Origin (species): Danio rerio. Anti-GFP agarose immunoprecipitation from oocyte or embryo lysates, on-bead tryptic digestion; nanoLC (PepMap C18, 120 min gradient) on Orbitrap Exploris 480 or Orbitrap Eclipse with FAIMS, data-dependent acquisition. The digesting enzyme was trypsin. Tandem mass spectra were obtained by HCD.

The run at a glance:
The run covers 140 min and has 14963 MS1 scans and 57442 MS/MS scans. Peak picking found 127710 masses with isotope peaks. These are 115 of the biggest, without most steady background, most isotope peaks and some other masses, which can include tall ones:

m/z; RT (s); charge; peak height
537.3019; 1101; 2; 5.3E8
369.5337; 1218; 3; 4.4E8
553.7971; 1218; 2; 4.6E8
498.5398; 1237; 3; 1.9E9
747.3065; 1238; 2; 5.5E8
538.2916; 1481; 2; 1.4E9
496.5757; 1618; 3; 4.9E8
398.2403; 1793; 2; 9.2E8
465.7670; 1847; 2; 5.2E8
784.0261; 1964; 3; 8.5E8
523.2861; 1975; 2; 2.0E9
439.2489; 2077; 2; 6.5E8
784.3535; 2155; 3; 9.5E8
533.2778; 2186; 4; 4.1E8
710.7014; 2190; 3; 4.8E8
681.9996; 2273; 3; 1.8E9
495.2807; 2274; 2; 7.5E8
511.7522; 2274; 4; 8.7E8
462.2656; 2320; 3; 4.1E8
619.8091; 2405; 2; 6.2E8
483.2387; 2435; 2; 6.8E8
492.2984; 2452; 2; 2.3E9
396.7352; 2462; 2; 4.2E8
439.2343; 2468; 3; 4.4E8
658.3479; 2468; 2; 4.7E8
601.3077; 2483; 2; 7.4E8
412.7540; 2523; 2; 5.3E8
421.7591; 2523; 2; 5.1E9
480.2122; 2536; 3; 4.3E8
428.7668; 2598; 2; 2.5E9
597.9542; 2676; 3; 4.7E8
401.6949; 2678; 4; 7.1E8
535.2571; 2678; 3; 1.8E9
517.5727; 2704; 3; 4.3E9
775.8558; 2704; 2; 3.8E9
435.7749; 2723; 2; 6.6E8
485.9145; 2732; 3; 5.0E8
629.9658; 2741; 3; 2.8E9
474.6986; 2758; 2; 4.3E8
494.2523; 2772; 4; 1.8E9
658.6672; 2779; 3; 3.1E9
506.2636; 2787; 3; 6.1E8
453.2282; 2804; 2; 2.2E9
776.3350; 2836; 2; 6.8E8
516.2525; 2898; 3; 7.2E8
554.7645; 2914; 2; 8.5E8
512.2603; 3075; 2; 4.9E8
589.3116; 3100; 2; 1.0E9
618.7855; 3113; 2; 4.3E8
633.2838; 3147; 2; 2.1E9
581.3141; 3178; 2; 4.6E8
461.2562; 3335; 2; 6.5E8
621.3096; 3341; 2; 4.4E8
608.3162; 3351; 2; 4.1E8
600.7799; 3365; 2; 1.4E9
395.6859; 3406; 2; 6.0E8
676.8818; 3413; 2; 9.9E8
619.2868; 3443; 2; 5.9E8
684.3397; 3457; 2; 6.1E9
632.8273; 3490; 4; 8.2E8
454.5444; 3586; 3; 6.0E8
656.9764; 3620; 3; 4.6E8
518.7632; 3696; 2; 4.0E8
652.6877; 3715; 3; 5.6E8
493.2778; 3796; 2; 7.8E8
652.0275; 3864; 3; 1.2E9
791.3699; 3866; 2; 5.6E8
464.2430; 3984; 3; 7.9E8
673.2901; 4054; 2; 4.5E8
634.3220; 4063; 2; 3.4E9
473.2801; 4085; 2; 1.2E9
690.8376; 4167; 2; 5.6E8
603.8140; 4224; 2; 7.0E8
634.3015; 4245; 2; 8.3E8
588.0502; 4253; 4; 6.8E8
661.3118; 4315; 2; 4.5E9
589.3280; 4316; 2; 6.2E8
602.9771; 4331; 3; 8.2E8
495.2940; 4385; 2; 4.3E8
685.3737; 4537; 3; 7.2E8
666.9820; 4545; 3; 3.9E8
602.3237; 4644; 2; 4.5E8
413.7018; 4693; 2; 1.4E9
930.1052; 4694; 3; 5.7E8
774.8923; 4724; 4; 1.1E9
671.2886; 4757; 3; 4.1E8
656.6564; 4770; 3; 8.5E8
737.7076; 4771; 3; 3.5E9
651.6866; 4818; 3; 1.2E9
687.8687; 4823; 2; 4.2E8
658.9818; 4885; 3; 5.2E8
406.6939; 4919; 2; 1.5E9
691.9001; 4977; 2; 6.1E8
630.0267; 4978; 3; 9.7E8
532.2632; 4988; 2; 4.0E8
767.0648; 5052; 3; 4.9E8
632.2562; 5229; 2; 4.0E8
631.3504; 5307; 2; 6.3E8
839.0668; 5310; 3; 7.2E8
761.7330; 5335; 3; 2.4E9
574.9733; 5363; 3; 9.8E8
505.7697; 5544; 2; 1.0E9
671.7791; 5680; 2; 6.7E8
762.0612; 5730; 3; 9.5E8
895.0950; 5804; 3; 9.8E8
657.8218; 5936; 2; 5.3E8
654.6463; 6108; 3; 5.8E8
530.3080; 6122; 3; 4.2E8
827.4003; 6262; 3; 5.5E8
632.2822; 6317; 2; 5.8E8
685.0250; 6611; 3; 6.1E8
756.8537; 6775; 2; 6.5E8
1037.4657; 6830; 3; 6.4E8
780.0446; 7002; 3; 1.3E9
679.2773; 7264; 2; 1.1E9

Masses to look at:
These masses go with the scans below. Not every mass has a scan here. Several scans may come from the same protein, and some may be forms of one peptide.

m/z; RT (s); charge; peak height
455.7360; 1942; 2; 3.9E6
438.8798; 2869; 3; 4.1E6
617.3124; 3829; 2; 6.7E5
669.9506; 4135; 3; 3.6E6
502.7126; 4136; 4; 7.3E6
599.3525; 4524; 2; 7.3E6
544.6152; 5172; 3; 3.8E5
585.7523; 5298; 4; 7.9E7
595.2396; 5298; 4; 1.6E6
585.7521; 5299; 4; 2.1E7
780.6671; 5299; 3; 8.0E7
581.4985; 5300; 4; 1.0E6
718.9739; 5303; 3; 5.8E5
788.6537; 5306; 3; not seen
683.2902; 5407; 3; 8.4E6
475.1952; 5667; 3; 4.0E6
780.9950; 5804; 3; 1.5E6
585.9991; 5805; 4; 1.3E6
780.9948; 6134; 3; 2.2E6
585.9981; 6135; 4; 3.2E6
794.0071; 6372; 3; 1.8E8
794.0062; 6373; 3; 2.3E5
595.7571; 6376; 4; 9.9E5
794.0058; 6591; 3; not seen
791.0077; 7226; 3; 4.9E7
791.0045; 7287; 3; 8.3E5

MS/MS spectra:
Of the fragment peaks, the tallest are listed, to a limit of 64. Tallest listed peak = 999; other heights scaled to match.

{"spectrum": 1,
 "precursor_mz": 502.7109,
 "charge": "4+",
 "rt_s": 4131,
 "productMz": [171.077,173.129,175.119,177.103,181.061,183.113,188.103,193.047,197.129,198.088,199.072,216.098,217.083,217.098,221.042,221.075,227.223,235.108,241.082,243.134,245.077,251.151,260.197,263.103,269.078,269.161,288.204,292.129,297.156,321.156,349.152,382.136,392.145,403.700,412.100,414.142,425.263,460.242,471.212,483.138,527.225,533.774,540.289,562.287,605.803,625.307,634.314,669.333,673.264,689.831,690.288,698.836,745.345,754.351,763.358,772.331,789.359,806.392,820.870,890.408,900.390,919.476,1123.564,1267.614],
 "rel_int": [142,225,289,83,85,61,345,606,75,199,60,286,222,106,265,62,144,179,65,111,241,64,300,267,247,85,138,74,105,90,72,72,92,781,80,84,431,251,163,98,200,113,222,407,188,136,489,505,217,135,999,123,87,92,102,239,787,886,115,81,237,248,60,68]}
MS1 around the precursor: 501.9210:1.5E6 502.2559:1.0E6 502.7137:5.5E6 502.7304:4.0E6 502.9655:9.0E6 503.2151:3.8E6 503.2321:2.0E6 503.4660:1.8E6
Sequences that fit:
* AC[+45.9877]FDEEGSGFIHEDHLR [very likely]
Labelled peaks:
m/z 175.119: y1
m/z 288.204: y2
m/z 425.263: y3
m/z 540.289: y4
m/z 669.333: y5
m/z 806.392: y6
m/z 403.700: y6 2+
m/z 919.476: y7
m/z 460.242: y7 2+
m/z 533.774: y8 2+
m/z 1123.564: y9
m/z 562.287: y9 2+
m/z 605.803: y10 2+
m/z 1267.614: y11
m/z 634.314: y11 2+
m/z 698.836: y12 2+
m/z 763.358: y13 2+
m/z 820.870: y14 2+
m/z 221.042: b2
m/z 483.138: b4
m/z 789.359: y6-NH3
m/z 625.307: y11-H2O 2+
m/z 689.831: y12-H2O 2+
m/z 754.351: y13-H2O 2+
m/z 193.047: a2
m/z 217.083: internal-DE-CO
m/z 235.108: internal-FD-CO
m/z 245.077: internal-DE
m/z 251.151: internal-IH
m/z 263.103: internal-FD
m/z 292.129: internal-SGF
m/z 349.152: internal-GSGF
m/z 382.136: internal-HED
m/z 392.145: internal-FDE
m/z 412.100: internal-C[+45.9877]FD

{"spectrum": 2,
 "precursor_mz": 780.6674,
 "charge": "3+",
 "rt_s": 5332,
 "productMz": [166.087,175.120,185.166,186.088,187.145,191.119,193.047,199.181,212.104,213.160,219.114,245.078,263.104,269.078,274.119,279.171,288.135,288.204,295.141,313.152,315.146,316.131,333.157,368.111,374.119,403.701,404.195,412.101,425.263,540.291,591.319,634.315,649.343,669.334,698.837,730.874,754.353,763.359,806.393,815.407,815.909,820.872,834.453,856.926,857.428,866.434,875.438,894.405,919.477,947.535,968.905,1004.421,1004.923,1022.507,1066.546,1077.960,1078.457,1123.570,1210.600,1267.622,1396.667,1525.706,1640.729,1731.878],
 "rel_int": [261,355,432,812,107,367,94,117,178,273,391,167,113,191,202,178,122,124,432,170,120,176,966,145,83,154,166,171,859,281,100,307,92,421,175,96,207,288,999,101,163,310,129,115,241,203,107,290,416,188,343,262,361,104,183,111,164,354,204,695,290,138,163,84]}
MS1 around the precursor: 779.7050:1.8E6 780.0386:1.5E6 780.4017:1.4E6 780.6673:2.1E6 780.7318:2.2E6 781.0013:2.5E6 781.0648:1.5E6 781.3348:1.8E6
Against scan 1, this peptide measures about 332.17 Da heavier. Recurring here: scan 1's y6 2+, y7, y9, y11, y11 2+, y12 2+, y13 2+ and y14 2+.
Sequences that fit:
* NAFAC[+45.9877]FDEEGSGFIHEDHLR [very likely]
Labelled peaks:
m/z 175.120: y1
m/z 288.204: y2
m/z 425.263: y3
m/z 540.291: y4
m/z 669.334: y5
m/z 806.393: y6
m/z 403.701: y6 2+
m/z 919.477: y7
m/z 1066.546: y8
m/z 1123.570: y9
m/z 1210.600: y10
m/z 1267.622: y11
m/z 634.315: y11 2+
m/z 1396.667: y12
m/z 698.837: y12 2+
m/z 1525.706: y13
m/z 763.359: y13 2+
m/z 1640.729: y14
m/z 820.872: y14 2+
m/z 894.405: y15 2+
m/z 968.905: y16 2+
m/z 1004.421: y17 2+
m/z 1077.960: y18 2+
m/z 186.088: b2
m/z 333.157: b3
m/z 404.195: b4
m/z 754.353: y13-H2O 2+
m/z 315.146: b3-H2O
m/z 316.131: b3-NH3
m/z 191.119: internal-AF-CO
m/z 219.114: internal-AF
m/z 245.078: internal-DE
m/z 263.104: internal-FD
m/z 368.111: internal-FAC[+45.9877]
m/z 374.119: internal-DEE
m/z 412.101: internal-C[+45.9877]FD
m/z 1004.923: y17 2+ M+1
m/z 1078.457: y18 2+ M+1

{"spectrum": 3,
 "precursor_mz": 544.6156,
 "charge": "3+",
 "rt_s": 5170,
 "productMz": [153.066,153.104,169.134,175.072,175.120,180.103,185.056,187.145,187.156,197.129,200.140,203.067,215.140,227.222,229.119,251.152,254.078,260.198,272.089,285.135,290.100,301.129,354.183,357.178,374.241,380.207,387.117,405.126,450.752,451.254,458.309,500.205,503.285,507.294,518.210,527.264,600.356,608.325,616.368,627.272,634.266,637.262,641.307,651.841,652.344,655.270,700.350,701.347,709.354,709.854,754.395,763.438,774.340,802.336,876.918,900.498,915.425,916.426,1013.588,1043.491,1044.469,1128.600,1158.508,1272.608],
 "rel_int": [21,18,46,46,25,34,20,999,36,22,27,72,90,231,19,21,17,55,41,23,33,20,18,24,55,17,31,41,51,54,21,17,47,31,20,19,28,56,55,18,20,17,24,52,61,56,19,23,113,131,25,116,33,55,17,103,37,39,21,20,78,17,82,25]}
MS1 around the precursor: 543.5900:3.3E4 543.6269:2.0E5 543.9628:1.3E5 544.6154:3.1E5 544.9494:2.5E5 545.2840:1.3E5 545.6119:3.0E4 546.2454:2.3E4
Sequences that fit:
* TIDSSDLHFLENIK [near certain]
Labelled peaks:
m/z 260.198: y2
m/z 374.241: y3
m/z 503.285: y4
m/z 616.368: y5
m/z 763.438: y6
m/z 900.498: y7
m/z 450.752: y7 2+
m/z 1013.588: y8
m/z 507.294: y8 2+
m/z 1128.600: y9
m/z 608.325: y10 2+
m/z 651.841: y11 2+
m/z 709.354: y12 2+
m/z 215.140: b2
m/z 700.350: y12-H2O 2+
m/z 197.129: b2-H2O
m/z 187.145: a2
m/z 175.072: internal-SS
m/z 185.056: internal-DS-H2O
m/z 203.067: internal-DS
m/z 229.119: internal-ID
m/z 251.152: internal-LH
m/z 272.089: internal-DSS-H2O
m/z 285.135: internal-HF
m/z 290.100: internal-DSS
m/z 357.178: internal-LEN
m/z 405.126: internal-DSSD
m/z 527.264: internal-HFLE
m/z 451.254: y7 2+ M+1
m/z 652.344: y11 2+ M+1
m/z 709.854: y12 2+ M+1

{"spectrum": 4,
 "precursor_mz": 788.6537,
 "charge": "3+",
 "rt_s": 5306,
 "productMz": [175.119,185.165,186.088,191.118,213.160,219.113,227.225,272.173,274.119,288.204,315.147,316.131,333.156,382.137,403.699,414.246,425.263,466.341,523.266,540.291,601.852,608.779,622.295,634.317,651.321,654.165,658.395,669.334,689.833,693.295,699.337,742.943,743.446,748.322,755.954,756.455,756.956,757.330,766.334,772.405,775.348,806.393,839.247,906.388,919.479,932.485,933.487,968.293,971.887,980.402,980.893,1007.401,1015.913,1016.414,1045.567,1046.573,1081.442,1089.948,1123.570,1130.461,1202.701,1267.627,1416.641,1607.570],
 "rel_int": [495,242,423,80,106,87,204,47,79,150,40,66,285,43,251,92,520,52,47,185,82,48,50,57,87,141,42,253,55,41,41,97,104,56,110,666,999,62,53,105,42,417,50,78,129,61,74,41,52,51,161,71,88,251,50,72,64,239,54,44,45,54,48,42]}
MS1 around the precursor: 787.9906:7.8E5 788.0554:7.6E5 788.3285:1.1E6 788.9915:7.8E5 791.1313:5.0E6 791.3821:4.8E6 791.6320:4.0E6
Sequences that fit:
* NAFAC[+45.9877]FDEEGSGFIHEDHLR with an aluminium ion in place of three protons (+23.958 Da); the site is not settled [toss-up]
Labelled peaks:
m/z 175.119: y1
m/z 288.204: y2
m/z 425.263: y3
m/z 540.291: y4
m/z 669.334: y5
m/z 806.393: y6
m/z 403.699: y6 2+
m/z 919.479: y7
m/z 1123.570: y9
m/z 1267.627: y11
m/z 634.317: y11 2+
m/z 775.348: y13 2+
m/z 906.388: y15 2+
m/z 980.893: y16 2+
m/z 1016.414: y17 2+
m/z 1089.948: y18 2+
m/z 186.088: b2
m/z 333.156: b3
m/z 968.293: b8
m/z 523.266: y4-NH3
m/z 651.321: y5-H2O
m/z 689.833: y12-H2O 2+
m/z 766.334: y13-H2O 2+
m/z 971.887: y16-H2O 2+
m/z 1007.401: y17-H2O 2+
m/z 315.147: b3-H2O
m/z 316.131: b3-NH3
m/z 191.118: internal-AF-CO
m/z 219.113: internal-AF
m/z 382.137: internal-HED

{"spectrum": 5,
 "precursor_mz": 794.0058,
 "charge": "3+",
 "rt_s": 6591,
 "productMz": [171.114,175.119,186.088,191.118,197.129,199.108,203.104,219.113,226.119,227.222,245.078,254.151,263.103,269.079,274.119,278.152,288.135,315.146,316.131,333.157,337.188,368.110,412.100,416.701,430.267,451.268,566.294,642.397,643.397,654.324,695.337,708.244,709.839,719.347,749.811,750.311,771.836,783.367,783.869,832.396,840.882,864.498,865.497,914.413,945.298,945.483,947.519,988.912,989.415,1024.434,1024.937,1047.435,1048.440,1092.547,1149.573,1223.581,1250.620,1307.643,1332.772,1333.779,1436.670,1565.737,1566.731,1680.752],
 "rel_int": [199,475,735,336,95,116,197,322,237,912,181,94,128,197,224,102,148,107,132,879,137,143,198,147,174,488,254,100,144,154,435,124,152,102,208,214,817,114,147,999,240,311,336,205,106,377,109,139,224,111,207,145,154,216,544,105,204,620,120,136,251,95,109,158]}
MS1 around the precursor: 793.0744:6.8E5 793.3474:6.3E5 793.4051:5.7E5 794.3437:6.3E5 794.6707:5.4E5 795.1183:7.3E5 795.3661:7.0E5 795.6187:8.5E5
Sequences that fit:
* NAFAC[+45.9877]FDEEGTGFIHEDYLR [very likely]
Labelled peaks:
m/z 175.119: y1
m/z 451.268: y3
m/z 566.294: y4
m/z 695.337: y5
m/z 832.396: y6
m/z 416.701: y6 2+
m/z 945.483: y7
m/z 1092.547: y8
m/z 1149.573: y9
m/z 1250.620: y10
m/z 1307.643: y11
m/z 654.324: y11 2+
m/z 1565.737: y13
m/z 783.367: y13 2+
m/z 1680.752: y14
m/z 840.882: y14 2+
m/z 914.413: y15 2+
m/z 988.912: y16 2+
m/z 1024.434: y17 2+
m/z 186.088: b2
m/z 333.157: b3
m/z 709.839: y12-H2O 2+
m/z 315.146: b3-H2O
m/z 316.131: b3-NH3
m/z 191.118: internal-AF-CO
m/z 219.113: internal-AF
m/z 245.078: internal-DE
m/z 263.103: internal-FD
m/z 368.110: internal-FAC[+45.9877]
m/z 412.100: internal-C[+45.9877]FD
m/z 783.869: y13 2+ M+1
m/z 989.415: y16 2+ M+1
m/z 1024.937: y17 2+ M+1
m/z 1566.731: y13 M+1

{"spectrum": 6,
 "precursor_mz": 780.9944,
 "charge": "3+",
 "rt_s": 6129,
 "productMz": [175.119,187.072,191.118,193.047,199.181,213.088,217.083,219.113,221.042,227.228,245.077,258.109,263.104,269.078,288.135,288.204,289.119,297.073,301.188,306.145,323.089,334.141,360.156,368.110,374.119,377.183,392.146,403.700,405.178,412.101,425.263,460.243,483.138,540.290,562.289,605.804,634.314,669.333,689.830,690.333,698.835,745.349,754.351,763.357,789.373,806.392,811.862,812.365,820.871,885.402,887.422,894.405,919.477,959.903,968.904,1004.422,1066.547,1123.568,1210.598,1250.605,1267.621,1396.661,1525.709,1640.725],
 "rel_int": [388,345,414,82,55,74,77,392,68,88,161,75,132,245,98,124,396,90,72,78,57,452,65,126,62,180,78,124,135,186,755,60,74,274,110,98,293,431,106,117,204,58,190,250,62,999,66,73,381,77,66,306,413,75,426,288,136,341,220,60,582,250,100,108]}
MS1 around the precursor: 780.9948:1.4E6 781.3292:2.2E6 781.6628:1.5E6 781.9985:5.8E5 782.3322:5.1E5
Against scan 2, this peptide measures about 0.98 Da heavier. The peaks in common include that scan's y12 2+, y13, y13 2+, y14, y14 2+, y15 2+, y16 2+ and y17 2+. Moved by the same mass: that scan's b2 to 187.072, b3 to 334.141, b4 to 405.178.
Sequences that fit:
* N[+0.9840]AFAC[+45.9877]FDEEGSGFIHEDHLR [very likely]
Labelled peaks:
m/z 175.119: y1
m/z 288.204: y2
m/z 425.263: y3
m/z 540.290: y4
m/z 669.333: y5
m/z 806.392: y6
m/z 403.700: y6 2+
m/z 919.477: y7
m/z 460.243: y7 2+
m/z 1066.547: y8
m/z 1123.568: y9
m/z 562.289: y9 2+
m/z 1210.598: y10
m/z 605.804: y10 2+
m/z 1267.621: y11
m/z 634.314: y11 2+
m/z 1396.661: y12
m/z 698.835: y12 2+
m/z 1525.709: y13
m/z 763.357: y13 2+
m/z 1640.725: y14
m/z 820.871: y14 2+
m/z 894.405: y15 2+
m/z 968.904: y16 2+
m/z 1004.422: y17 2+
m/z 187.072: b2
m/z 334.141: b3
m/z 405.178: b4
m/z 789.373: y6-NH3
m/z 1250.605: y11-NH3
m/z 689.830: y12-H2O 2+
m/z 754.351: y13-H2O 2+
m/z 811.862: y14-H2O 2+
m/z 812.365: y14-NH3 2+
m/z 885.402: y15-H2O 2+
m/z 959.903: y16-H2O 2+
m/z 306.145: a3
m/z 377.183: a4
m/z 191.118: internal-AF-CO
m/z 193.047: internal-AC[+45.9877]-CO
m/z 217.083: internal-DE-CO
m/z 219.113: internal-AF
m/z 221.042: internal-AC[+45.9877]
m/z 245.077: internal-DE
m/z 263.104: internal-FD
m/z 269.078: internal-C[+45.9877]F-CO
m/z 297.073: internal-C[+45.9877]F
m/z 368.110: internal-FAC[+45.9877]
m/z 374.119: internal-DEE
m/z 392.146: internal-FDE
m/z 412.101: internal-C[+45.9877]FD
m/z 483.138: internal-AC[+45.9877]FD
m/z 690.333: y12-H2O 2+ M+1

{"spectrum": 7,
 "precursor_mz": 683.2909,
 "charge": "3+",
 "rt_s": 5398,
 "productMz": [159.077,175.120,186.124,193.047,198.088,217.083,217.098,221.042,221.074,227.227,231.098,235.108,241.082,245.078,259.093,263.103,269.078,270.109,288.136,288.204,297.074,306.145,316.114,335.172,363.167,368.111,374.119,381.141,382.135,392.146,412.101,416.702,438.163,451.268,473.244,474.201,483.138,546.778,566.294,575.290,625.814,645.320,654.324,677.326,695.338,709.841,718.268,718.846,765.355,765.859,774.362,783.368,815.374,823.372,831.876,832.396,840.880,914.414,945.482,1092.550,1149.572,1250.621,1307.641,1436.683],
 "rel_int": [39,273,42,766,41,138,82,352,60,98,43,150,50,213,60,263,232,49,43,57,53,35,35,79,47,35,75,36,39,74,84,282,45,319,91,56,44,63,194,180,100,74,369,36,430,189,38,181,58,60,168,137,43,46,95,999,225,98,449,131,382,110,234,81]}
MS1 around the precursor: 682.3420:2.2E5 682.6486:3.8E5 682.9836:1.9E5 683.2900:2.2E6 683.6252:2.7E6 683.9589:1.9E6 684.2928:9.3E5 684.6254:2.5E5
Compared with scan 5, the neutral mass is about 332.14 Da lighter. Shared peaks include scan 5's y8, y9, y10, y11, y11 2+, y13 2+, y14 2+ and y15 2+.
Sequences that fit:
* AC[+45.9877]FDEEGTGFIHEDYLR [very likely]
Labelled peaks:
m/z 175.120: y1
m/z 288.204: y2
m/z 451.268: y3
m/z 566.294: y4
m/z 695.338: y5
m/z 832.396: y6
m/z 416.702: y6 2+
m/z 945.482: y7
m/z 473.244: y7 2+
m/z 1092.550: y8
m/z 546.778: y8 2+
m/z 1149.572: y9
m/z 575.290: y9 2+
m/z 1250.621: y10
m/z 625.814: y10 2+
m/z 1307.641: y11
m/z 654.324: y11 2+
m/z 1436.683: y12
m/z 718.846: y12 2+
m/z 783.368: y13 2+
m/z 840.880: y14 2+
m/z 914.414: y15 2+
m/z 221.042: b2
m/z 368.111: b3
m/z 483.138: b4
m/z 677.326: y5-H2O
m/z 815.374: y6-NH3
m/z 645.320: y11-H2O 2+
m/z 709.841: y12-H2O 2+
m/z 774.362: y13-H2O 2+
m/z 831.876: y14-H2O 2+
m/z 193.047: a2
m/z 159.077: internal-GT
m/z 217.083: internal-DE-CO
m/z 231.098: internal-EE-CO
m/z 235.108: internal-FD-CO
m/z 241.082: internal-EE-H2O
m/z 245.078: internal-DE
m/z 259.093: internal-EE
m/z 263.103: internal-FD
m/z 269.078: internal-C[+45.9877]F-CO
m/z 288.136: internal-TGF-H2O
m/z 297.074: internal-C[+45.9877]F
m/z 306.145: internal-TGF
m/z 316.114: internal-EEG
m/z 363.167: internal-GTGF
m/z 374.119: internal-DEE
m/z 382.135: internal-HED
m/z 392.146: internal-FDE
m/z 412.101: internal-C[+45.9877]FD

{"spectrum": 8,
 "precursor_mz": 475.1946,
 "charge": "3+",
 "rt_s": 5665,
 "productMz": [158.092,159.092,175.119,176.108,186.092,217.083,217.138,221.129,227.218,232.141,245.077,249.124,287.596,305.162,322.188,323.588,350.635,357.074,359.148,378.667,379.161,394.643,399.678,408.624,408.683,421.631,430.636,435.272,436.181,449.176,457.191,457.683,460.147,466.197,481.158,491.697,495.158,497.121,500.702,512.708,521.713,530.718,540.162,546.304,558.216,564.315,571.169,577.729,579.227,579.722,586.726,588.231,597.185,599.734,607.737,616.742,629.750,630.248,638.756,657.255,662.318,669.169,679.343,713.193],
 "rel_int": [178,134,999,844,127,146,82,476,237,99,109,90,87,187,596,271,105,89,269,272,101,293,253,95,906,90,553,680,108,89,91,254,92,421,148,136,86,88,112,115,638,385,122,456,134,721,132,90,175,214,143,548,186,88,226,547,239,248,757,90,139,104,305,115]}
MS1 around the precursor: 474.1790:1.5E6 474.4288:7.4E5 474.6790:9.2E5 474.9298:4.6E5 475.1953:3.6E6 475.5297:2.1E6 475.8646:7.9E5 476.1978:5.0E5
Sequences that fit:
* FTDEDVDELFR + a calcium ion in place of two protons (+37.947 Da) (site open) [very likely]
Labelled peaks:
m/z 175.119: y1
m/z 322.188: y2
m/z 435.272: y3
m/z 564.315: y4
m/z 359.148: y5 2+
m/z 408.683: y6 2+
m/z 466.197: y7 2+
m/z 530.718: y8 2+
m/z 588.231: y9 2+
m/z 638.756: y10 2+
m/z 249.124: b2
m/z 158.092: y1-NH3
m/z 305.162: y2-NH3
m/z 546.304: y4-H2O
m/z 350.635: y5-NH3 2+
m/z 399.678: y6-H2O 2+
m/z 457.191: y7-H2O 2+
m/z 457.683: y7-NH3 2+
m/z 521.713: y8-H2O 2+
m/z 579.227: y9-H2O 2+
m/z 579.722: y9-NH3 2+
m/z 629.750: y10-H2O 2+
m/z 630.248: y10-NH3 2+
m/z 221.129: a2
m/z 217.083: internal-TD
m/z 245.077: internal-DE
m/z 497.121: internal-EDVD[+37.9469]

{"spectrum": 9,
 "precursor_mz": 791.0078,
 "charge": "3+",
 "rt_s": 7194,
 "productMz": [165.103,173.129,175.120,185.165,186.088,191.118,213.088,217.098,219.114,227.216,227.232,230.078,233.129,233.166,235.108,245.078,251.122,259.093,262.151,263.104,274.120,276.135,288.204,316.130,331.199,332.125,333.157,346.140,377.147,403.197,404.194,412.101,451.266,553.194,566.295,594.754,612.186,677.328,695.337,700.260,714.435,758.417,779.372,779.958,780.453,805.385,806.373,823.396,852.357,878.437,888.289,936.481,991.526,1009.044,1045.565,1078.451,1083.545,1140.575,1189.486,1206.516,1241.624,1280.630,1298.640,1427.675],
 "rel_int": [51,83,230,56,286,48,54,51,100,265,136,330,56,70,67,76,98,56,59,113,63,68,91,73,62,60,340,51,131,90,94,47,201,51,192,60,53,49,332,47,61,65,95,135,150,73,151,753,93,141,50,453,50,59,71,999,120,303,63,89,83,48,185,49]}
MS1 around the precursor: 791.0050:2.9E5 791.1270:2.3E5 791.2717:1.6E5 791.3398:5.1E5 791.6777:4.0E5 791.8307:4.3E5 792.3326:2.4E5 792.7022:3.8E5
Sequences that fit:
* NAFAC[+45.9877]FDEEGTGFIQEDYLR [very likely]
Labelled peaks:
m/z 175.120: y1
m/z 288.204: y2
m/z 451.266: y3
m/z 566.295: y4
m/z 695.337: y5
m/z 823.396: y6
m/z 936.481: y7
m/z 1083.545: y8
m/z 1140.575: y9
m/z 1241.624: y10
m/z 1298.640: y11
m/z 1427.675: y12
m/z 186.088: b2
m/z 333.157: b3
m/z 404.194: b4
m/z 553.194: b5
m/z 700.260: b6
m/z 677.328: y5-H2O
m/z 805.385: y6-H2O
m/z 806.373: y6-NH3
m/z 403.197: y6-H2O 2+
m/z 1280.630: y11-H2O
m/z 316.130: b3-NH3
m/z 191.118: internal-AF-CO
m/z 219.114: internal-AF
m/z 235.108: internal-FD-CO
m/z 245.078: internal-DE
m/z 259.093: internal-EE
m/z 263.104: internal-FD
m/z 412.101: internal-C[+45.9877]FD

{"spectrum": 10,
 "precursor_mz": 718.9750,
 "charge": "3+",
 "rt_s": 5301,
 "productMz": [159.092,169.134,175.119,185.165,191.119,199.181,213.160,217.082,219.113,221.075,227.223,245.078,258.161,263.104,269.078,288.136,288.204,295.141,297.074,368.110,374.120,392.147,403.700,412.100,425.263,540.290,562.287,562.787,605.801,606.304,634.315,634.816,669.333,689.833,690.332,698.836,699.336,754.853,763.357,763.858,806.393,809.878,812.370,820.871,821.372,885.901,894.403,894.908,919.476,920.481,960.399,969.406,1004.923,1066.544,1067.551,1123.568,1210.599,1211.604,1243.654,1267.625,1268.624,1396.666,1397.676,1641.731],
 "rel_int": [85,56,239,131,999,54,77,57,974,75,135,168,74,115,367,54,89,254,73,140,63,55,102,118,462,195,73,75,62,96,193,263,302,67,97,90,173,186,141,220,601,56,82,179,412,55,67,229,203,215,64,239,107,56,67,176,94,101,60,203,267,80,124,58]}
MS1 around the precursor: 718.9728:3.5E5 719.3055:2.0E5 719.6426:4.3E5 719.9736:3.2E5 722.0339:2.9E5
Against scan 1, the neutral mass is about 147.09 Da heavier. The peaks in common include scan 1's y9, y9 2+, y10 2+, y11, y11 2+, y12 2+, y13 2+ and y14 2+.
Sequences that fit:
* FAC[+45.9877]FDEEGSGFIHEDHLR [very likely]
Labelled peaks:
m/z 175.119: y1
m/z 288.204: y2
m/z 425.263: y3
m/z 540.290: y4
m/z 669.333: y5
m/z 806.393: y6
m/z 403.700: y6 2+
m/z 919.476: y7
m/z 1066.544: y8
m/z 1123.568: y9
m/z 562.287: y9 2+
m/z 1210.599: y10
m/z 605.801: y10 2+
m/z 1267.625: y11
m/z 634.315: y11 2+
m/z 1396.666: y12
m/z 698.836: y12 2+
m/z 763.357: y13 2+
m/z 820.871: y14 2+
m/z 894.403: y15 2+
m/z 219.113: b2
m/z 368.110: b3
m/z 689.833: y12-H2O 2+
m/z 960.399: y16-NH3 2+
m/z 191.119: a2
m/z 217.082: internal-DE-CO
m/z 245.078: internal-DE
m/z 263.104: internal-FD
m/z 269.078: internal-C[+45.9877]F-CO
m/z 297.074: internal-C[+45.9877]F
m/z 374.120: internal-DEE
m/z 392.147: internal-FDE
m/z 412.100: internal-C[+45.9877]FD
m/z 562.787: y9 2+ M+1
m/z 634.816: y11 2+ M+1
m/z 690.332: y12-H2O 2+ M+1
m/z 763.858: y13 2+ M+1
m/z 920.481: y7 M+1
m/z 1067.551: y8 M+1
m/z 1211.604: y10 M+1
m/z 1268.624: y11 M+1
m/z 1397.676: y12 M+1

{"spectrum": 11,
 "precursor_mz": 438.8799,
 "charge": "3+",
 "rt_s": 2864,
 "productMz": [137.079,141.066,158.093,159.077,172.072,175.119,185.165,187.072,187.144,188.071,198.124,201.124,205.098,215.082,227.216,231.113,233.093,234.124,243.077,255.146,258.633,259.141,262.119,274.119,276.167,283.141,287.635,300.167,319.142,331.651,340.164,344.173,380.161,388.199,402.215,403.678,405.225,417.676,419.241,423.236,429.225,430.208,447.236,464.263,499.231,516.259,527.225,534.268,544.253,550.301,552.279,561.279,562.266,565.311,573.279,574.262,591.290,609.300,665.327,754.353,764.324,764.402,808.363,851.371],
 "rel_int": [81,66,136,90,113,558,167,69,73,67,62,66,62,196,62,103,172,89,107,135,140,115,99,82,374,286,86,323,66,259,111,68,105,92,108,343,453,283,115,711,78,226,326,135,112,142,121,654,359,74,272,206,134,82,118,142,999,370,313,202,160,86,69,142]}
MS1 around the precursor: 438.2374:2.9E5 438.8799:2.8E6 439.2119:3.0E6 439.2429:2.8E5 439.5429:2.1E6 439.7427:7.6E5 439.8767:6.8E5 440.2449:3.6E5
Sequences that fit: not identified

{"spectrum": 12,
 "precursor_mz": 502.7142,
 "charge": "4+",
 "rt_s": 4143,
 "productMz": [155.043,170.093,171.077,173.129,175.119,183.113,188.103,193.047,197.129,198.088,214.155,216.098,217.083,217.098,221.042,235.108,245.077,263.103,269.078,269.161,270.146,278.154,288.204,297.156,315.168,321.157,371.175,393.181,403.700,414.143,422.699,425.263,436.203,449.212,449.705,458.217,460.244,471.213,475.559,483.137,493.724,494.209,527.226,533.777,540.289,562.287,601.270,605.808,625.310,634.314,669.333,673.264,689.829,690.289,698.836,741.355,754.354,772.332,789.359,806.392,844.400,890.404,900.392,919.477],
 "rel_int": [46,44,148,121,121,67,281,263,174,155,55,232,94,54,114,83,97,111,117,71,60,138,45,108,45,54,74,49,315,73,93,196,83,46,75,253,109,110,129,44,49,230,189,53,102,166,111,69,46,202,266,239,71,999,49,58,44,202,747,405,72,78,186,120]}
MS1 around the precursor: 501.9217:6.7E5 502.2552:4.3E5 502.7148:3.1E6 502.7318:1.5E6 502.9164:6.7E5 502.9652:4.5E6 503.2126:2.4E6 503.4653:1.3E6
Same precursor as scan 1 and at about the same time. Shared peaks include scan 1's y6 2+, y7, y7 2+, y8 2+, y9 2+, y10 2+, y11 2+ and y12 2+.
Sequences that fit:
* AC[+45.9877]FDEEGSGFIHEDHLR [very likely]
Labelled peaks:
m/z 175.119: y1
m/z 288.204: y2
m/z 425.263: y3
m/z 540.289: y4
m/z 669.333: y5
m/z 806.392: y6
m/z 403.700: y6 2+
m/z 919.477: y7
m/z 460.244: y7 2+
m/z 533.777: y8 2+
m/z 562.287: y9 2+
m/z 605.808: y10 2+
m/z 634.314: y11 2+
m/z 698.836: y12 2+
m/z 221.042: b2
m/z 483.137: b4
m/z 789.359: y6-NH3
m/z 625.310: y11-H2O 2+
m/z 689.829: y12-H2O 2+
m/z 754.354: y13-H2O 2+
m/z 193.047: a2

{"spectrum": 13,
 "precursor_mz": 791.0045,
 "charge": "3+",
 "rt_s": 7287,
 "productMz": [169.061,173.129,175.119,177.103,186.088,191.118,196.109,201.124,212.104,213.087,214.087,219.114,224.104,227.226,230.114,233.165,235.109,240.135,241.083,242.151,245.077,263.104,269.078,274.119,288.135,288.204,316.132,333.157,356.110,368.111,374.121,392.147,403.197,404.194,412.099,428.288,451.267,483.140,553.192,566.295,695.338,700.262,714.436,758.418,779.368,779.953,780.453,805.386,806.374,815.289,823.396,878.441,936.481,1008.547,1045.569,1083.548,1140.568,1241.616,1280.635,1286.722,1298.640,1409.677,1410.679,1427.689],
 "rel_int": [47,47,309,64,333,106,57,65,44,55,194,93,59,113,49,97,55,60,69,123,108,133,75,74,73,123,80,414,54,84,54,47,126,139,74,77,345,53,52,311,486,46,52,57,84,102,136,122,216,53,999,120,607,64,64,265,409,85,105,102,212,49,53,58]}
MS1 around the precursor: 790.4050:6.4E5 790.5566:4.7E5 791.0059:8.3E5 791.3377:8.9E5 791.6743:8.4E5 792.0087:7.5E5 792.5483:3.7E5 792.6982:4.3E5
Same precursor as scan 9, but 2 min later. The peaks in common include that scan's y5, y6, y7, y8, y9, y10, y11 and y12.
Sequences that fit:
* NAFAC[+45.9877]FDEEGTGFIQEDYLR [very likely]
Labelled peaks:
m/z 175.119: y1
m/z 288.204: y2
m/z 451.267: y3
m/z 566.295: y4
m/z 695.338: y5
m/z 823.396: y6
m/z 936.481: y7
m/z 1083.548: y8
m/z 1140.568: y9
m/z 1241.616: y10
m/z 1298.640: y11
m/z 1427.689: y12
m/z 186.088: b2
m/z 333.157: b3
m/z 404.194: b4
m/z 553.192: b5
m/z 700.262: b6
m/z 815.289: b7
m/z 805.386: y6-H2O
m/z 806.374: y6-NH3
m/z 403.197: y6-H2O 2+
m/z 1280.635: y11-H2O
m/z 1409.677: y12-H2O
m/z 169.061: b2-NH3
m/z 316.132: b3-NH3
m/z 191.118: internal-AF-CO
m/z 219.114: internal-AF
m/z 235.109: internal-FD-CO
m/z 242.151: internal-IQ
m/z 245.077: internal-DE
m/z 263.104: internal-FD
m/z 356.110: internal-DEE-H2O
m/z 368.111: internal-FAC[+45.9877]
m/z 374.121: internal-DEE
m/z 392.147: internal-FDE
m/z 412.099: internal-C[+45.9877]FD
m/z 483.140: internal-AC[+45.9877]FD
m/z 1410.679: y12-H2O M+1

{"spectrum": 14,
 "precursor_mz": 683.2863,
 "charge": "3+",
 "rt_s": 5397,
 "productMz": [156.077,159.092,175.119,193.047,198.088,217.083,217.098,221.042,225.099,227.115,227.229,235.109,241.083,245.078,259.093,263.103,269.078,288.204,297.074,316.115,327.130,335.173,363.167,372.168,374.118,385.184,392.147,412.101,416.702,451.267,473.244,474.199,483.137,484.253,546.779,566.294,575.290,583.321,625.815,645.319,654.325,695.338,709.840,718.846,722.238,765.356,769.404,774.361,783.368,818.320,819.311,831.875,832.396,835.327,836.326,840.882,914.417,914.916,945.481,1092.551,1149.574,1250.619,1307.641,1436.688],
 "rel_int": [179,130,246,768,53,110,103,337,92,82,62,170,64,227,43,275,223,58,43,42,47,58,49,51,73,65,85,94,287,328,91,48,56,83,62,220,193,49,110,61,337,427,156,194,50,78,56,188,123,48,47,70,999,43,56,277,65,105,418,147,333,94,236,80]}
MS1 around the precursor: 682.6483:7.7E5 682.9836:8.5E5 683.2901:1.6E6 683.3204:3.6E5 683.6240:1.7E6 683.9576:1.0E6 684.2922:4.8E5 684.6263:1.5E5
The same precursor as scan 7 and at about the same time. The peaks in common include scan 7's y10 2+, y11, y11 2+, y12, y12 2+, y13 2+, y14 2+ and y15 2+.
Sequences that fit:
* AC[+45.9877]FDEEGTGFIHEDYLR [very likely]
Labelled peaks:
m/z 175.119: y1
m/z 288.204: y2
m/z 451.267: y3
m/z 566.294: y4
m/z 695.338: y5
m/z 832.396: y6
m/z 416.702: y6 2+
m/z 945.481: y7
m/z 473.244: y7 2+
m/z 1092.551: y8
m/z 546.779: y8 2+
m/z 1149.574: y9
m/z 575.290: y9 2+
m/z 1250.619: y10
m/z 625.815: y10 2+
m/z 1307.641: y11
m/z 654.325: y11 2+
m/z 1436.688: y12
m/z 718.846: y12 2+
m/z 783.368: y13 2+
m/z 840.882: y14 2+
m/z 914.417: y15 2+
m/z 221.042: b2
m/z 483.137: b4
m/z 645.319: y11-H2O 2+
m/z 709.840: y12-H2O 2+
m/z 774.361: y13-H2O 2+
m/z 831.875: y14-H2O 2+
m/z 193.047: a2
m/z 217.083: internal-DE-CO
m/z 235.109: internal-FD-CO
m/z 241.083: internal-EE-H2O
m/z 245.078: internal-DE
m/z 259.093: internal-EE
m/z 263.103: internal-FD
m/z 269.078: internal-C[+45.9877]F-CO
m/z 297.074: internal-C[+45.9877]F
m/z 316.115: internal-EEG
m/z 363.167: internal-GTGF
m/z 374.118: internal-DEE
m/z 392.147: internal-FDE
m/z 412.101: internal-C[+45.9877]FD
m/z 914.916: y15 2+ M+1

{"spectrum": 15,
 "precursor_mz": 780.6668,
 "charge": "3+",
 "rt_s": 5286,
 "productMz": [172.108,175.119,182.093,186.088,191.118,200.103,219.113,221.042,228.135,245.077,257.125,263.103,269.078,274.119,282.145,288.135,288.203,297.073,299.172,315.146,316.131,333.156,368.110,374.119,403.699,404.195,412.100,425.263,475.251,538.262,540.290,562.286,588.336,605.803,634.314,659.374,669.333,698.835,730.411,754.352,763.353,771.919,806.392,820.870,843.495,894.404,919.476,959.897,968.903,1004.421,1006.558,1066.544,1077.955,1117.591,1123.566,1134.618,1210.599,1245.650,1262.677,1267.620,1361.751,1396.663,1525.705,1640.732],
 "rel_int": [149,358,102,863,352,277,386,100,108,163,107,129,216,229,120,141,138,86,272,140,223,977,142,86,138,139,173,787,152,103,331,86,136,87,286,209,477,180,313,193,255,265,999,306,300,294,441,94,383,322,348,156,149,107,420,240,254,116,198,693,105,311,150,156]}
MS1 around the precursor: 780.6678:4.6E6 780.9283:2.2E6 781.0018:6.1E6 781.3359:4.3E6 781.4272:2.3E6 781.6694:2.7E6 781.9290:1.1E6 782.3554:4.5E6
Same precursor as scan 2. Shared peaks include that scan's y13, y13 2+, y14, y14 2+, y15 2+, y16 2+, y17 2+ and y18 2+.
Sequences that fit:
* NAFAC[+45.9877]FDEEGSGFIHEDHLR [very likely]
Labelled peaks:
m/z 175.119: y1
m/z 288.203: y2
m/z 425.263: y3
m/z 540.290: y4
m/z 669.333: y5
m/z 806.392: y6
m/z 403.699: y6 2+
m/z 919.476: y7
m/z 1066.544: y8
m/z 1123.566: y9
m/z 562.286: y9 2+
m/z 1210.599: y10
m/z 605.803: y10 2+
m/z 1267.620: y11
m/z 634.314: y11 2+
m/z 1396.663: y12
m/z 698.835: y12 2+
m/z 1525.705: y13
m/z 763.353: y13 2+
m/z 1640.732: y14
m/z 820.870: y14 2+
m/z 894.404: y15 2+
m/z 968.903: y16 2+
m/z 1004.421: y17 2+
m/z 1077.955: y18 2+
m/z 186.088: b2
m/z 333.156: b3
m/z 404.195: b4
m/z 754.352: y13-H2O 2+
m/z 959.897: y16-H2O 2+
m/z 315.146: b3-H2O
m/z 316.131: b3-NH3
m/z 191.118: internal-AF-CO
m/z 219.113: internal-AF
m/z 221.042: internal-AC[+45.9877]
m/z 245.077: internal-DE
m/z 263.103: internal-FD
m/z 269.078: internal-C[+45.9877]F-CO
m/z 297.073: internal-C[+45.9877]F
m/z 368.110: internal-FAC[+45.9877]
m/z 374.119: internal-DEE
m/z 412.100: internal-C[+45.9877]FD
Likely also present: QAVQQYLAAIEQAK, charge 2, m/z 780.93; its peaks: b2 200.103, b3 299.172, y4 475.251, y5 588.336, y6 659.374, y7 730.411, y8 843.495, y9 1006.558, y10 1134.618, y11 1262.677, y12 1361.751

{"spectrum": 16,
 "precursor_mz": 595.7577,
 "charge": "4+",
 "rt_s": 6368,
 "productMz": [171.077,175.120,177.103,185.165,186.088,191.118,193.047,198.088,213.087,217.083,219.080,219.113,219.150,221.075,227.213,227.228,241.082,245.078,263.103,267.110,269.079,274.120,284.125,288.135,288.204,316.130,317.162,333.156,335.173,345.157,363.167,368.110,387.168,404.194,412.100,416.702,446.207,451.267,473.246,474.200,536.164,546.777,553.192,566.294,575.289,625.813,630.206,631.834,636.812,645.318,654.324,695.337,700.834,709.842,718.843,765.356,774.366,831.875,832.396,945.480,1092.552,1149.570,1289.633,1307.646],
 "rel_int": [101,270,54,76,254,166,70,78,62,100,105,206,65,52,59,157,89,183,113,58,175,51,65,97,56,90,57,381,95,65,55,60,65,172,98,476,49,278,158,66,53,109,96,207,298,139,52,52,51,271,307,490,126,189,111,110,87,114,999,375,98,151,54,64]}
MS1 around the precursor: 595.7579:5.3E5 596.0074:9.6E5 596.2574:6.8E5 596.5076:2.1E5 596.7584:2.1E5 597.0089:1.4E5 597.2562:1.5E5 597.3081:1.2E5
The same neutral mass as scan 5, in a different charge state, but 4 min earlier. The peaks in common include scan 5's y5, y6, y6 2+, y7, y8, y9, y11 and y11 2+.
Sequences that fit:
* NAFAC[+45.9877]FDEEGTGFIHEDYLR [very likely]
Labelled peaks:
m/z 175.120: y1
m/z 288.204: y2
m/z 451.267: y3
m/z 566.294: y4
m/z 695.337: y5
m/z 832.396: y6
m/z 416.702: y6 2+
m/z 945.480: y7
m/z 473.246: y7 2+
m/z 1092.552: y8
m/z 546.777: y8 2+
m/z 1149.570: y9
m/z 575.289: y9 2+
m/z 625.813: y10 2+
m/z 1307.646: y11
m/z 654.324: y11 2+
m/z 718.843: y12 2+
m/z 186.088: b2
m/z 333.156: b3
m/z 404.194: b4
m/z 553.192: b5
m/z 1289.633: y11-H2O
m/z 645.318: y11-H2O 2+
m/z 709.842: y12-H2O 2+
m/z 774.366: y13-H2O 2+
m/z 831.875: y14-H2O 2+
m/z 316.130: b3-NH3
m/z 387.168: b4-NH3
m/z 536.164: b5-NH3
m/z 191.118: internal-AF-CO
m/z 217.083: internal-DE-CO
m/z 219.113: internal-AF
m/z 245.078: internal-DE
m/z 263.103: internal-FD
m/z 267.110: internal-HE
m/z 363.167: internal-GTGF
m/z 368.110: internal-FAC[+45.9877]
m/z 412.100: internal-C[+45.9877]FD

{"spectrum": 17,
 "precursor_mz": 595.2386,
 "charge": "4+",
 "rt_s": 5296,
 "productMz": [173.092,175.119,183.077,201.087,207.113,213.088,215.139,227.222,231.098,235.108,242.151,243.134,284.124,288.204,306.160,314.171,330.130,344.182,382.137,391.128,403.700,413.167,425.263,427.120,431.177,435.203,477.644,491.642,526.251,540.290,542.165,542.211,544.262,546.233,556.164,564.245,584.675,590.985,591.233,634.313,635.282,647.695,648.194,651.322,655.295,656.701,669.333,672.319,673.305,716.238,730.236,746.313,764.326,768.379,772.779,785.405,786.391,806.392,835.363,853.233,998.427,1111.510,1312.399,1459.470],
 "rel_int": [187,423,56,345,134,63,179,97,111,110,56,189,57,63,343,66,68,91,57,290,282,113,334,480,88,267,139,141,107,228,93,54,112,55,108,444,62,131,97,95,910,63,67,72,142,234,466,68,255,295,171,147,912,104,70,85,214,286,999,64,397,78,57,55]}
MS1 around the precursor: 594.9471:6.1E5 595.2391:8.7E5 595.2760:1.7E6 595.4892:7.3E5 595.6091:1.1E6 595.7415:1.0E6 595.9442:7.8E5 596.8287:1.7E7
Sequences that fit:
* NAFAC[+45.9877]FDEEGSGFIHEDHLR and a calcium ion in place of two protons (+37.947 Da), position not fixed by the fragments [toss-up]
Labelled peaks:
m/z 175.119: y1
m/z 288.204: y2
m/z 425.263: y3
m/z 540.290: y4
m/z 669.333: y5
m/z 806.392: y6
m/z 403.700: y6 2+
m/z 634.313: y11 2+
m/z 853.233: b7
m/z 1312.399: b12
m/z 1459.470: b13
m/z 651.322: y5-H2O
m/z 590.985: prec-NH3 4+
m/z 382.137: internal-HED
m/z 591.233: prec-NH3 4+ M+1

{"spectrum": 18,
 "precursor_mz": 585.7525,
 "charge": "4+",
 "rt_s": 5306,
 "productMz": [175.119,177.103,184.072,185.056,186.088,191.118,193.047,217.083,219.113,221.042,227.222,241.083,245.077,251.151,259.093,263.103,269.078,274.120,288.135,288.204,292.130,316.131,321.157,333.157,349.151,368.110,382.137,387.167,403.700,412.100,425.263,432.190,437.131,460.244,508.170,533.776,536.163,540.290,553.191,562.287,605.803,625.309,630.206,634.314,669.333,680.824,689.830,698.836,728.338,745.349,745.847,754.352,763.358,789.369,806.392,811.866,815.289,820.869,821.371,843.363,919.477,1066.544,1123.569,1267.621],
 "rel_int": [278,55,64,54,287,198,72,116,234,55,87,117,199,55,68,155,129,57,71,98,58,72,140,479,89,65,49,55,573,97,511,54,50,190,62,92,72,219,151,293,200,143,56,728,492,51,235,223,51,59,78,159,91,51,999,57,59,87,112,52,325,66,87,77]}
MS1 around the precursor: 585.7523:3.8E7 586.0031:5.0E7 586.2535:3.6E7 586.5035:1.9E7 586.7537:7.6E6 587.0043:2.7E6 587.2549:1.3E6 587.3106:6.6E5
The same neutral mass as scan 2, in a different charge state and at about the same time. The peaks in common include that scan's y7, y8, y9, y11, y11 2+, y12 2+, y13 2+ and y14 2+.
Sequences that fit:
* NAFAC[+45.9877]FDEEGSGFIHEDHLR [very likely]
Labelled peaks:
m/z 175.119: y1
m/z 288.204: y2
m/z 425.263: y3
m/z 540.290: y4
m/z 669.333: y5
m/z 806.392: y6
m/z 403.700: y6 2+
m/z 919.477: y7
m/z 460.244: y7 2+
m/z 1066.544: y8
m/z 533.776: y8 2+
m/z 1123.569: y9
m/z 562.287: y9 2+
m/z 605.803: y10 2+
m/z 1267.621: y11
m/z 634.314: y11 2+
m/z 698.836: y12 2+
m/z 763.358: y13 2+
m/z 820.869: y14 2+
m/z 186.088: b2
m/z 333.157: b3
m/z 553.191: b5
m/z 815.289: b7
m/z 789.369: y6-NH3
m/z 625.309: y11-H2O 2+
m/z 689.830: y12-H2O 2+
m/z 754.352: y13-H2O 2+
m/z 811.866: y14-H2O 2+
m/z 316.131: b3-NH3
m/z 387.167: b4-NH3
m/z 536.163: b5-NH3
m/z 191.118: internal-AF-CO
m/z 193.047: internal-AC[+45.9877]-CO
m/z 217.083: internal-DE-CO
m/z 219.113: internal-AF
m/z 221.042: internal-AC[+45.9877]
m/z 241.083: internal-EE-H2O
m/z 245.077: internal-DE
m/z 251.151: internal-IH
m/z 259.093: internal-EE
m/z 263.103: internal-FD
m/z 274.120: internal-SGF-H2O
m/z 292.130: internal-SGF
m/z 349.151: internal-GSGF
m/z 368.110: internal-FAC[+45.9877]
m/z 382.137: internal-HED
m/z 412.100: internal-C[+45.9877]FD
m/z 821.371: y14 2+ M+1

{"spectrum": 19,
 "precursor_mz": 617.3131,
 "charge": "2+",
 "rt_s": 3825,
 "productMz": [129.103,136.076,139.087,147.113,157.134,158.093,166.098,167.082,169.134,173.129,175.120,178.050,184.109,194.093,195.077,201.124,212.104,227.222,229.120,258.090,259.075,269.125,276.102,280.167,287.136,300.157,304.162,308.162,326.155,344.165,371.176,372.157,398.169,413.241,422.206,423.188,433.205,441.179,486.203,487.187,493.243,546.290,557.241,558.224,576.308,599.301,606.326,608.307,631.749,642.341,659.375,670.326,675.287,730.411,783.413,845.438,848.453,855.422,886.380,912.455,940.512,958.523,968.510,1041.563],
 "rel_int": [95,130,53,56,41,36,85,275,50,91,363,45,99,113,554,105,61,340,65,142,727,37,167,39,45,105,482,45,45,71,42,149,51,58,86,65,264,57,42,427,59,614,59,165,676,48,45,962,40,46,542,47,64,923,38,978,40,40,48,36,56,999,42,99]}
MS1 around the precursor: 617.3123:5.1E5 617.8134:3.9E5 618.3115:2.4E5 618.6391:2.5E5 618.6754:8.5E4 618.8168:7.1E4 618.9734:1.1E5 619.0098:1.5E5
Sequences that fit: unassigned

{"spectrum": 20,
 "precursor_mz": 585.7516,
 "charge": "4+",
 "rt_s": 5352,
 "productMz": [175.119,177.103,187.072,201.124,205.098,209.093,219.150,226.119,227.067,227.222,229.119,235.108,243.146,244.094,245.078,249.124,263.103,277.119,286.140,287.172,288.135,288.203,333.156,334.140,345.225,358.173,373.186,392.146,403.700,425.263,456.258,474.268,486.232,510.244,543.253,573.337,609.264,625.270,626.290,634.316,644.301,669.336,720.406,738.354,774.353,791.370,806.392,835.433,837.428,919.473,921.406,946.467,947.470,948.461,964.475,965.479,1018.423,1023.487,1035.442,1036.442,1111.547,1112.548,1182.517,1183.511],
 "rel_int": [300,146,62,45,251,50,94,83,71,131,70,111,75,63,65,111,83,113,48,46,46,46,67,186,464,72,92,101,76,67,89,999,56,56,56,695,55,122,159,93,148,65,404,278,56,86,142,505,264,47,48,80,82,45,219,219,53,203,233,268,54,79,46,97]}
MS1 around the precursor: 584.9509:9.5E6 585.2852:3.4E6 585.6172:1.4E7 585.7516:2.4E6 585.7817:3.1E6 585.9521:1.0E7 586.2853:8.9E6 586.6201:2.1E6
The same neutral mass as scan 15, at another charge. The peaks in common include that scan's y1, y2, y3, y5, y6, y6 2+, y7 and y11 2+.
Sequences that fit:
* NAFAC[+45.9877]FDEEGSGFIHEDHLR [very likely]
Labelled peaks:
m/z 175.119: y1
m/z 288.203: y2
m/z 425.263: y3
m/z 669.336: y5
m/z 806.392: y6
m/z 403.700: y6 2+
m/z 919.473: y7
m/z 634.316: y11 2+
m/z 333.156: b3
Likely also present: NKDQGTFEDFVEGLR, charge 3, m/z 585.62; its peaks: b2 243.146, y3 345.225, b3 358.173, y4 474.268, b4 486.232, b5 543.253, y5 573.337, b6 644.301, y6 720.406, b7 791.370, y7 835.433, y8 964.475, b9 1035.442, y9 1111.547

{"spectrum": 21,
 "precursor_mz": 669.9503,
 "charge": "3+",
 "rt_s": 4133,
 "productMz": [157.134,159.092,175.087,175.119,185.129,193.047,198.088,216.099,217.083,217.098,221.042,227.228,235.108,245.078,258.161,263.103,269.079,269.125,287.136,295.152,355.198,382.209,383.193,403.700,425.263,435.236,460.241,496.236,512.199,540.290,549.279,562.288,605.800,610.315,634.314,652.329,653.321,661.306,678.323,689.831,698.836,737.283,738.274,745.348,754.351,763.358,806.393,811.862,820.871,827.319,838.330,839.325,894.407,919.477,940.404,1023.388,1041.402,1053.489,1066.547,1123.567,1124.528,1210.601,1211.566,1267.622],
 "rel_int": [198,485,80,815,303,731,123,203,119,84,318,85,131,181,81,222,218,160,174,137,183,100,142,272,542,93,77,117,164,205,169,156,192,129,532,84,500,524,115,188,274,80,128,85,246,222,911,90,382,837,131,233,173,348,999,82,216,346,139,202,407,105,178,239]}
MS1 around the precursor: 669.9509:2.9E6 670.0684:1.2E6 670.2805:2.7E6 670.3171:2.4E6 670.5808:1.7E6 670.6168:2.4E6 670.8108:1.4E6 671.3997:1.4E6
Same neutral mass as scan 12, at another charge and at about the same time. Shared peaks include scan 12's y6, y6 2+, y7, y7 2+, y9 2+, y10 2+, y11 2+ and y12 2+.
Sequences that fit:
* AC[+45.9877]FDEEGSGFIHEDHLR [very likely]
Labelled peaks:
m/z 175.119: y1
m/z 425.263: y3
m/z 540.290: y4
m/z 806.393: y6
m/z 403.700: y6 2+
m/z 919.477: y7
m/z 460.241: y7 2+
m/z 1066.547: y8
m/z 1123.567: y9
m/z 562.288: y9 2+
m/z 1210.601: y10
m/z 605.800: y10 2+
m/z 1267.622: y11
m/z 634.314: y11 2+
m/z 698.836: y12 2+
m/z 763.358: y13 2+
m/z 820.871: y14 2+
m/z 894.407: y15 2+
m/z 221.042: b2
m/z 689.831: y12-H2O 2+
m/z 754.351: y13-H2O 2+
m/z 811.862: y14-H2O 2+
m/z 193.047: a2
m/z 217.083: internal-DE-CO
m/z 235.108: internal-FD-CO
m/z 245.078: internal-DE
m/z 263.103: internal-FD

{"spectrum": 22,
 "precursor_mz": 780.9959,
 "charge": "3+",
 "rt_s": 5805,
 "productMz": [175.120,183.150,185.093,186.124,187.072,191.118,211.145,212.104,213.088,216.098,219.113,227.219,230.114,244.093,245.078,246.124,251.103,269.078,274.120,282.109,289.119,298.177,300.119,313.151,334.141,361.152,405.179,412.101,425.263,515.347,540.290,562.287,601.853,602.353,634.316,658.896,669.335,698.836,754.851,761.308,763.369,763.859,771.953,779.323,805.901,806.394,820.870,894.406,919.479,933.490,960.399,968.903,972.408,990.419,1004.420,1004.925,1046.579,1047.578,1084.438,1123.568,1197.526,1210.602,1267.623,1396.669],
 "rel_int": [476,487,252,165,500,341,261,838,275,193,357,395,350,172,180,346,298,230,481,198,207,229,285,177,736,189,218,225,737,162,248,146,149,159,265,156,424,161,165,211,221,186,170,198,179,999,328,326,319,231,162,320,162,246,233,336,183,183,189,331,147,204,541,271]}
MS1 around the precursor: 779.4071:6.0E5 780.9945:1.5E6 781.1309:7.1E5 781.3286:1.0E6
The same precursor as scan 6, but 5 min earlier. Recurring here: that scan's y11, y11 2+, y12, y12 2+, y14 2+, y15 2+, y16 2+ and y17 2+.
Sequences that fit:
* N[+0.9840]AFAC[+45.9877]FDEEGSGFIHEDHLR [very likely]
Labelled peaks:
m/z 175.120: y1
m/z 425.263: y3
m/z 540.290: y4
m/z 669.335: y5
m/z 806.394: y6
m/z 919.479: y7
m/z 1123.568: y9
m/z 562.287: y9 2+
m/z 1210.602: y10
m/z 1267.623: y11
m/z 634.316: y11 2+
m/z 1396.669: y12
m/z 698.836: y12 2+
m/z 820.870: y14 2+
m/z 894.406: y15 2+
m/z 968.903: y16 2+
m/z 1004.420: y17 2+
m/z 187.072: b2
m/z 334.141: b3
m/z 405.179: b4
m/z 754.851: y13-NH3 2+
m/z 960.399: y16-NH3 2+
m/z 191.118: internal-AF-CO
m/z 219.113: internal-AF
m/z 245.078: internal-DE
m/z 412.101: internal-C[+45.9877]FD
m/z 1004.925: y17 2+ M+1

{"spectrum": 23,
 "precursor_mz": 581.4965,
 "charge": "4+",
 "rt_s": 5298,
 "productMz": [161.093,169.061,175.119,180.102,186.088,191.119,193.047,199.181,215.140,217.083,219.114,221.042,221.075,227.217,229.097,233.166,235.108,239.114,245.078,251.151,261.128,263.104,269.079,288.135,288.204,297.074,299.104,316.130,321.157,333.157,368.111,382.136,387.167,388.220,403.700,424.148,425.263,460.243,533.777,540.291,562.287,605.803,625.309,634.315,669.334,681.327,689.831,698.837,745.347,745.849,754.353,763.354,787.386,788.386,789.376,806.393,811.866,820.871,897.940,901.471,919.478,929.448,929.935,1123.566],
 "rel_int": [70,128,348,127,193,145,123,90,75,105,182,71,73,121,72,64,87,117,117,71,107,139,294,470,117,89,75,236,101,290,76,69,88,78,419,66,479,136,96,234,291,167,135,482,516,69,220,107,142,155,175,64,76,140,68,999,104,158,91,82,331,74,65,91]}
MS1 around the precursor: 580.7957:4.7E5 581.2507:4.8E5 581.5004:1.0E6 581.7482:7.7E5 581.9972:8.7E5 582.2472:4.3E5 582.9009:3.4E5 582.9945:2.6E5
Sequences that fit: no peptide assigned

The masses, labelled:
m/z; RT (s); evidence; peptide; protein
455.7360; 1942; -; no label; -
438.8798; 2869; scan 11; no label; -
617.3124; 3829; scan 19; no label; -
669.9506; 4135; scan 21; AC[+45.9877]FDEEGSGFIHEDHLR; a variant or close relative of myl9a
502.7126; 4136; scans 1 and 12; AC[+45.9877]FDEEGSGFIHEDHLR; a variant or close relative of myl9a
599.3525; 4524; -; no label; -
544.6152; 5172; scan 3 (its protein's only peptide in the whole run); TIDSSDLHFLENIK; pus10 (rests on one peptide)
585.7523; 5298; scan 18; NAFAC[+45.9877]FDEEGSGFIHEDHLR; a variant or close relative of myl9a
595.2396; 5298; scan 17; NAFAC[+45.9877]FDEEGSGFIHEDHLR, carrying a calcium ion in place of two protons (+37.947 Da) at an undetermined site (only a guess); a variant or close relative of myl9a, if the peptide is right
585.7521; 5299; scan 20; NAFAC[+45.9877]FDEEGSGFIHEDHLR; a variant or close relative of myl9a
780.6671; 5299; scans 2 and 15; NAFAC[+45.9877]FDEEGSGFIHEDHLR; a variant or close relative of myl9a
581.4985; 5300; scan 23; no label; -
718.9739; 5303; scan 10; FAC[+45.9877]FDEEGSGFIHEDHLR; a variant or close relative of myl9a
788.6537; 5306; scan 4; NAFAC[+45.9877]FDEEGSGFIHEDHLR with an aluminium ion in place of three protons (+23.958 Da); the site is not settled (only a guess); a variant or close relative of myl9a, if the peptide is right
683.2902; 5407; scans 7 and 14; AC[+45.9877]FDEEGTGFIHEDYLR; a variant or close relative of myl9a
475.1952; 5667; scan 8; FTDEDVDELFR with a calcium ion in place of two protons (+37.947 Da) (unlocalised); a variant or close relative of myl9a
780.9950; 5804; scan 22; N[+0.9840]AFAC[+45.9877]FDEEGSGFIHEDHLR; a variant or close relative of myl9a
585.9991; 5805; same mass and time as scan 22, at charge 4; N[+0.9840]AFAC[+45.9877]FDEEGSGFIHEDHLR; a variant or close relative of myl9a
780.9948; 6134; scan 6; N[+0.9840]AFAC[+45.9877]FDEEGSGFIHEDHLR; a variant or close relative of myl9a
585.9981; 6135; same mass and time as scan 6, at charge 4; N[+0.9840]AFAC[+45.9877]FDEEGSGFIHEDHLR; a variant or close relative of myl9a
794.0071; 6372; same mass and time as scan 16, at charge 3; NAFAC[+45.9877]FDEEGTGFIHEDYLR; a variant or close relative of myl9a
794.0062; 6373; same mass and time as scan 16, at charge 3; NAFAC[+45.9877]FDEEGTGFIHEDYLR; a variant or close relative of myl9a
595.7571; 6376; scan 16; NAFAC[+45.9877]FDEEGTGFIHEDYLR; a variant or close relative of myl9a
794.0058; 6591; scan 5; NAFAC[+45.9877]FDEEGTGFIHEDYLR; a variant or close relative of myl9a
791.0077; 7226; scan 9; NAFAC[+45.9877]FDEEGTGFIQEDYLR; a variant or close relative of myl9a
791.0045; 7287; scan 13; NAFAC[+45.9877]FDEEGTGFIQEDYLR; a variant or close relative of myl9a

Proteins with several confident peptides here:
- Scans 1, 2, 5, 6, 7, 8, 9, 10, 12, 13, 14, 15, 16, 18, 20, 21 and 22: 7 peptides of Uncharacterized protein isoform X1 (myl9a, A0AC58IJP4) or of its close relatives. Scans 4 and 17 may belong here too.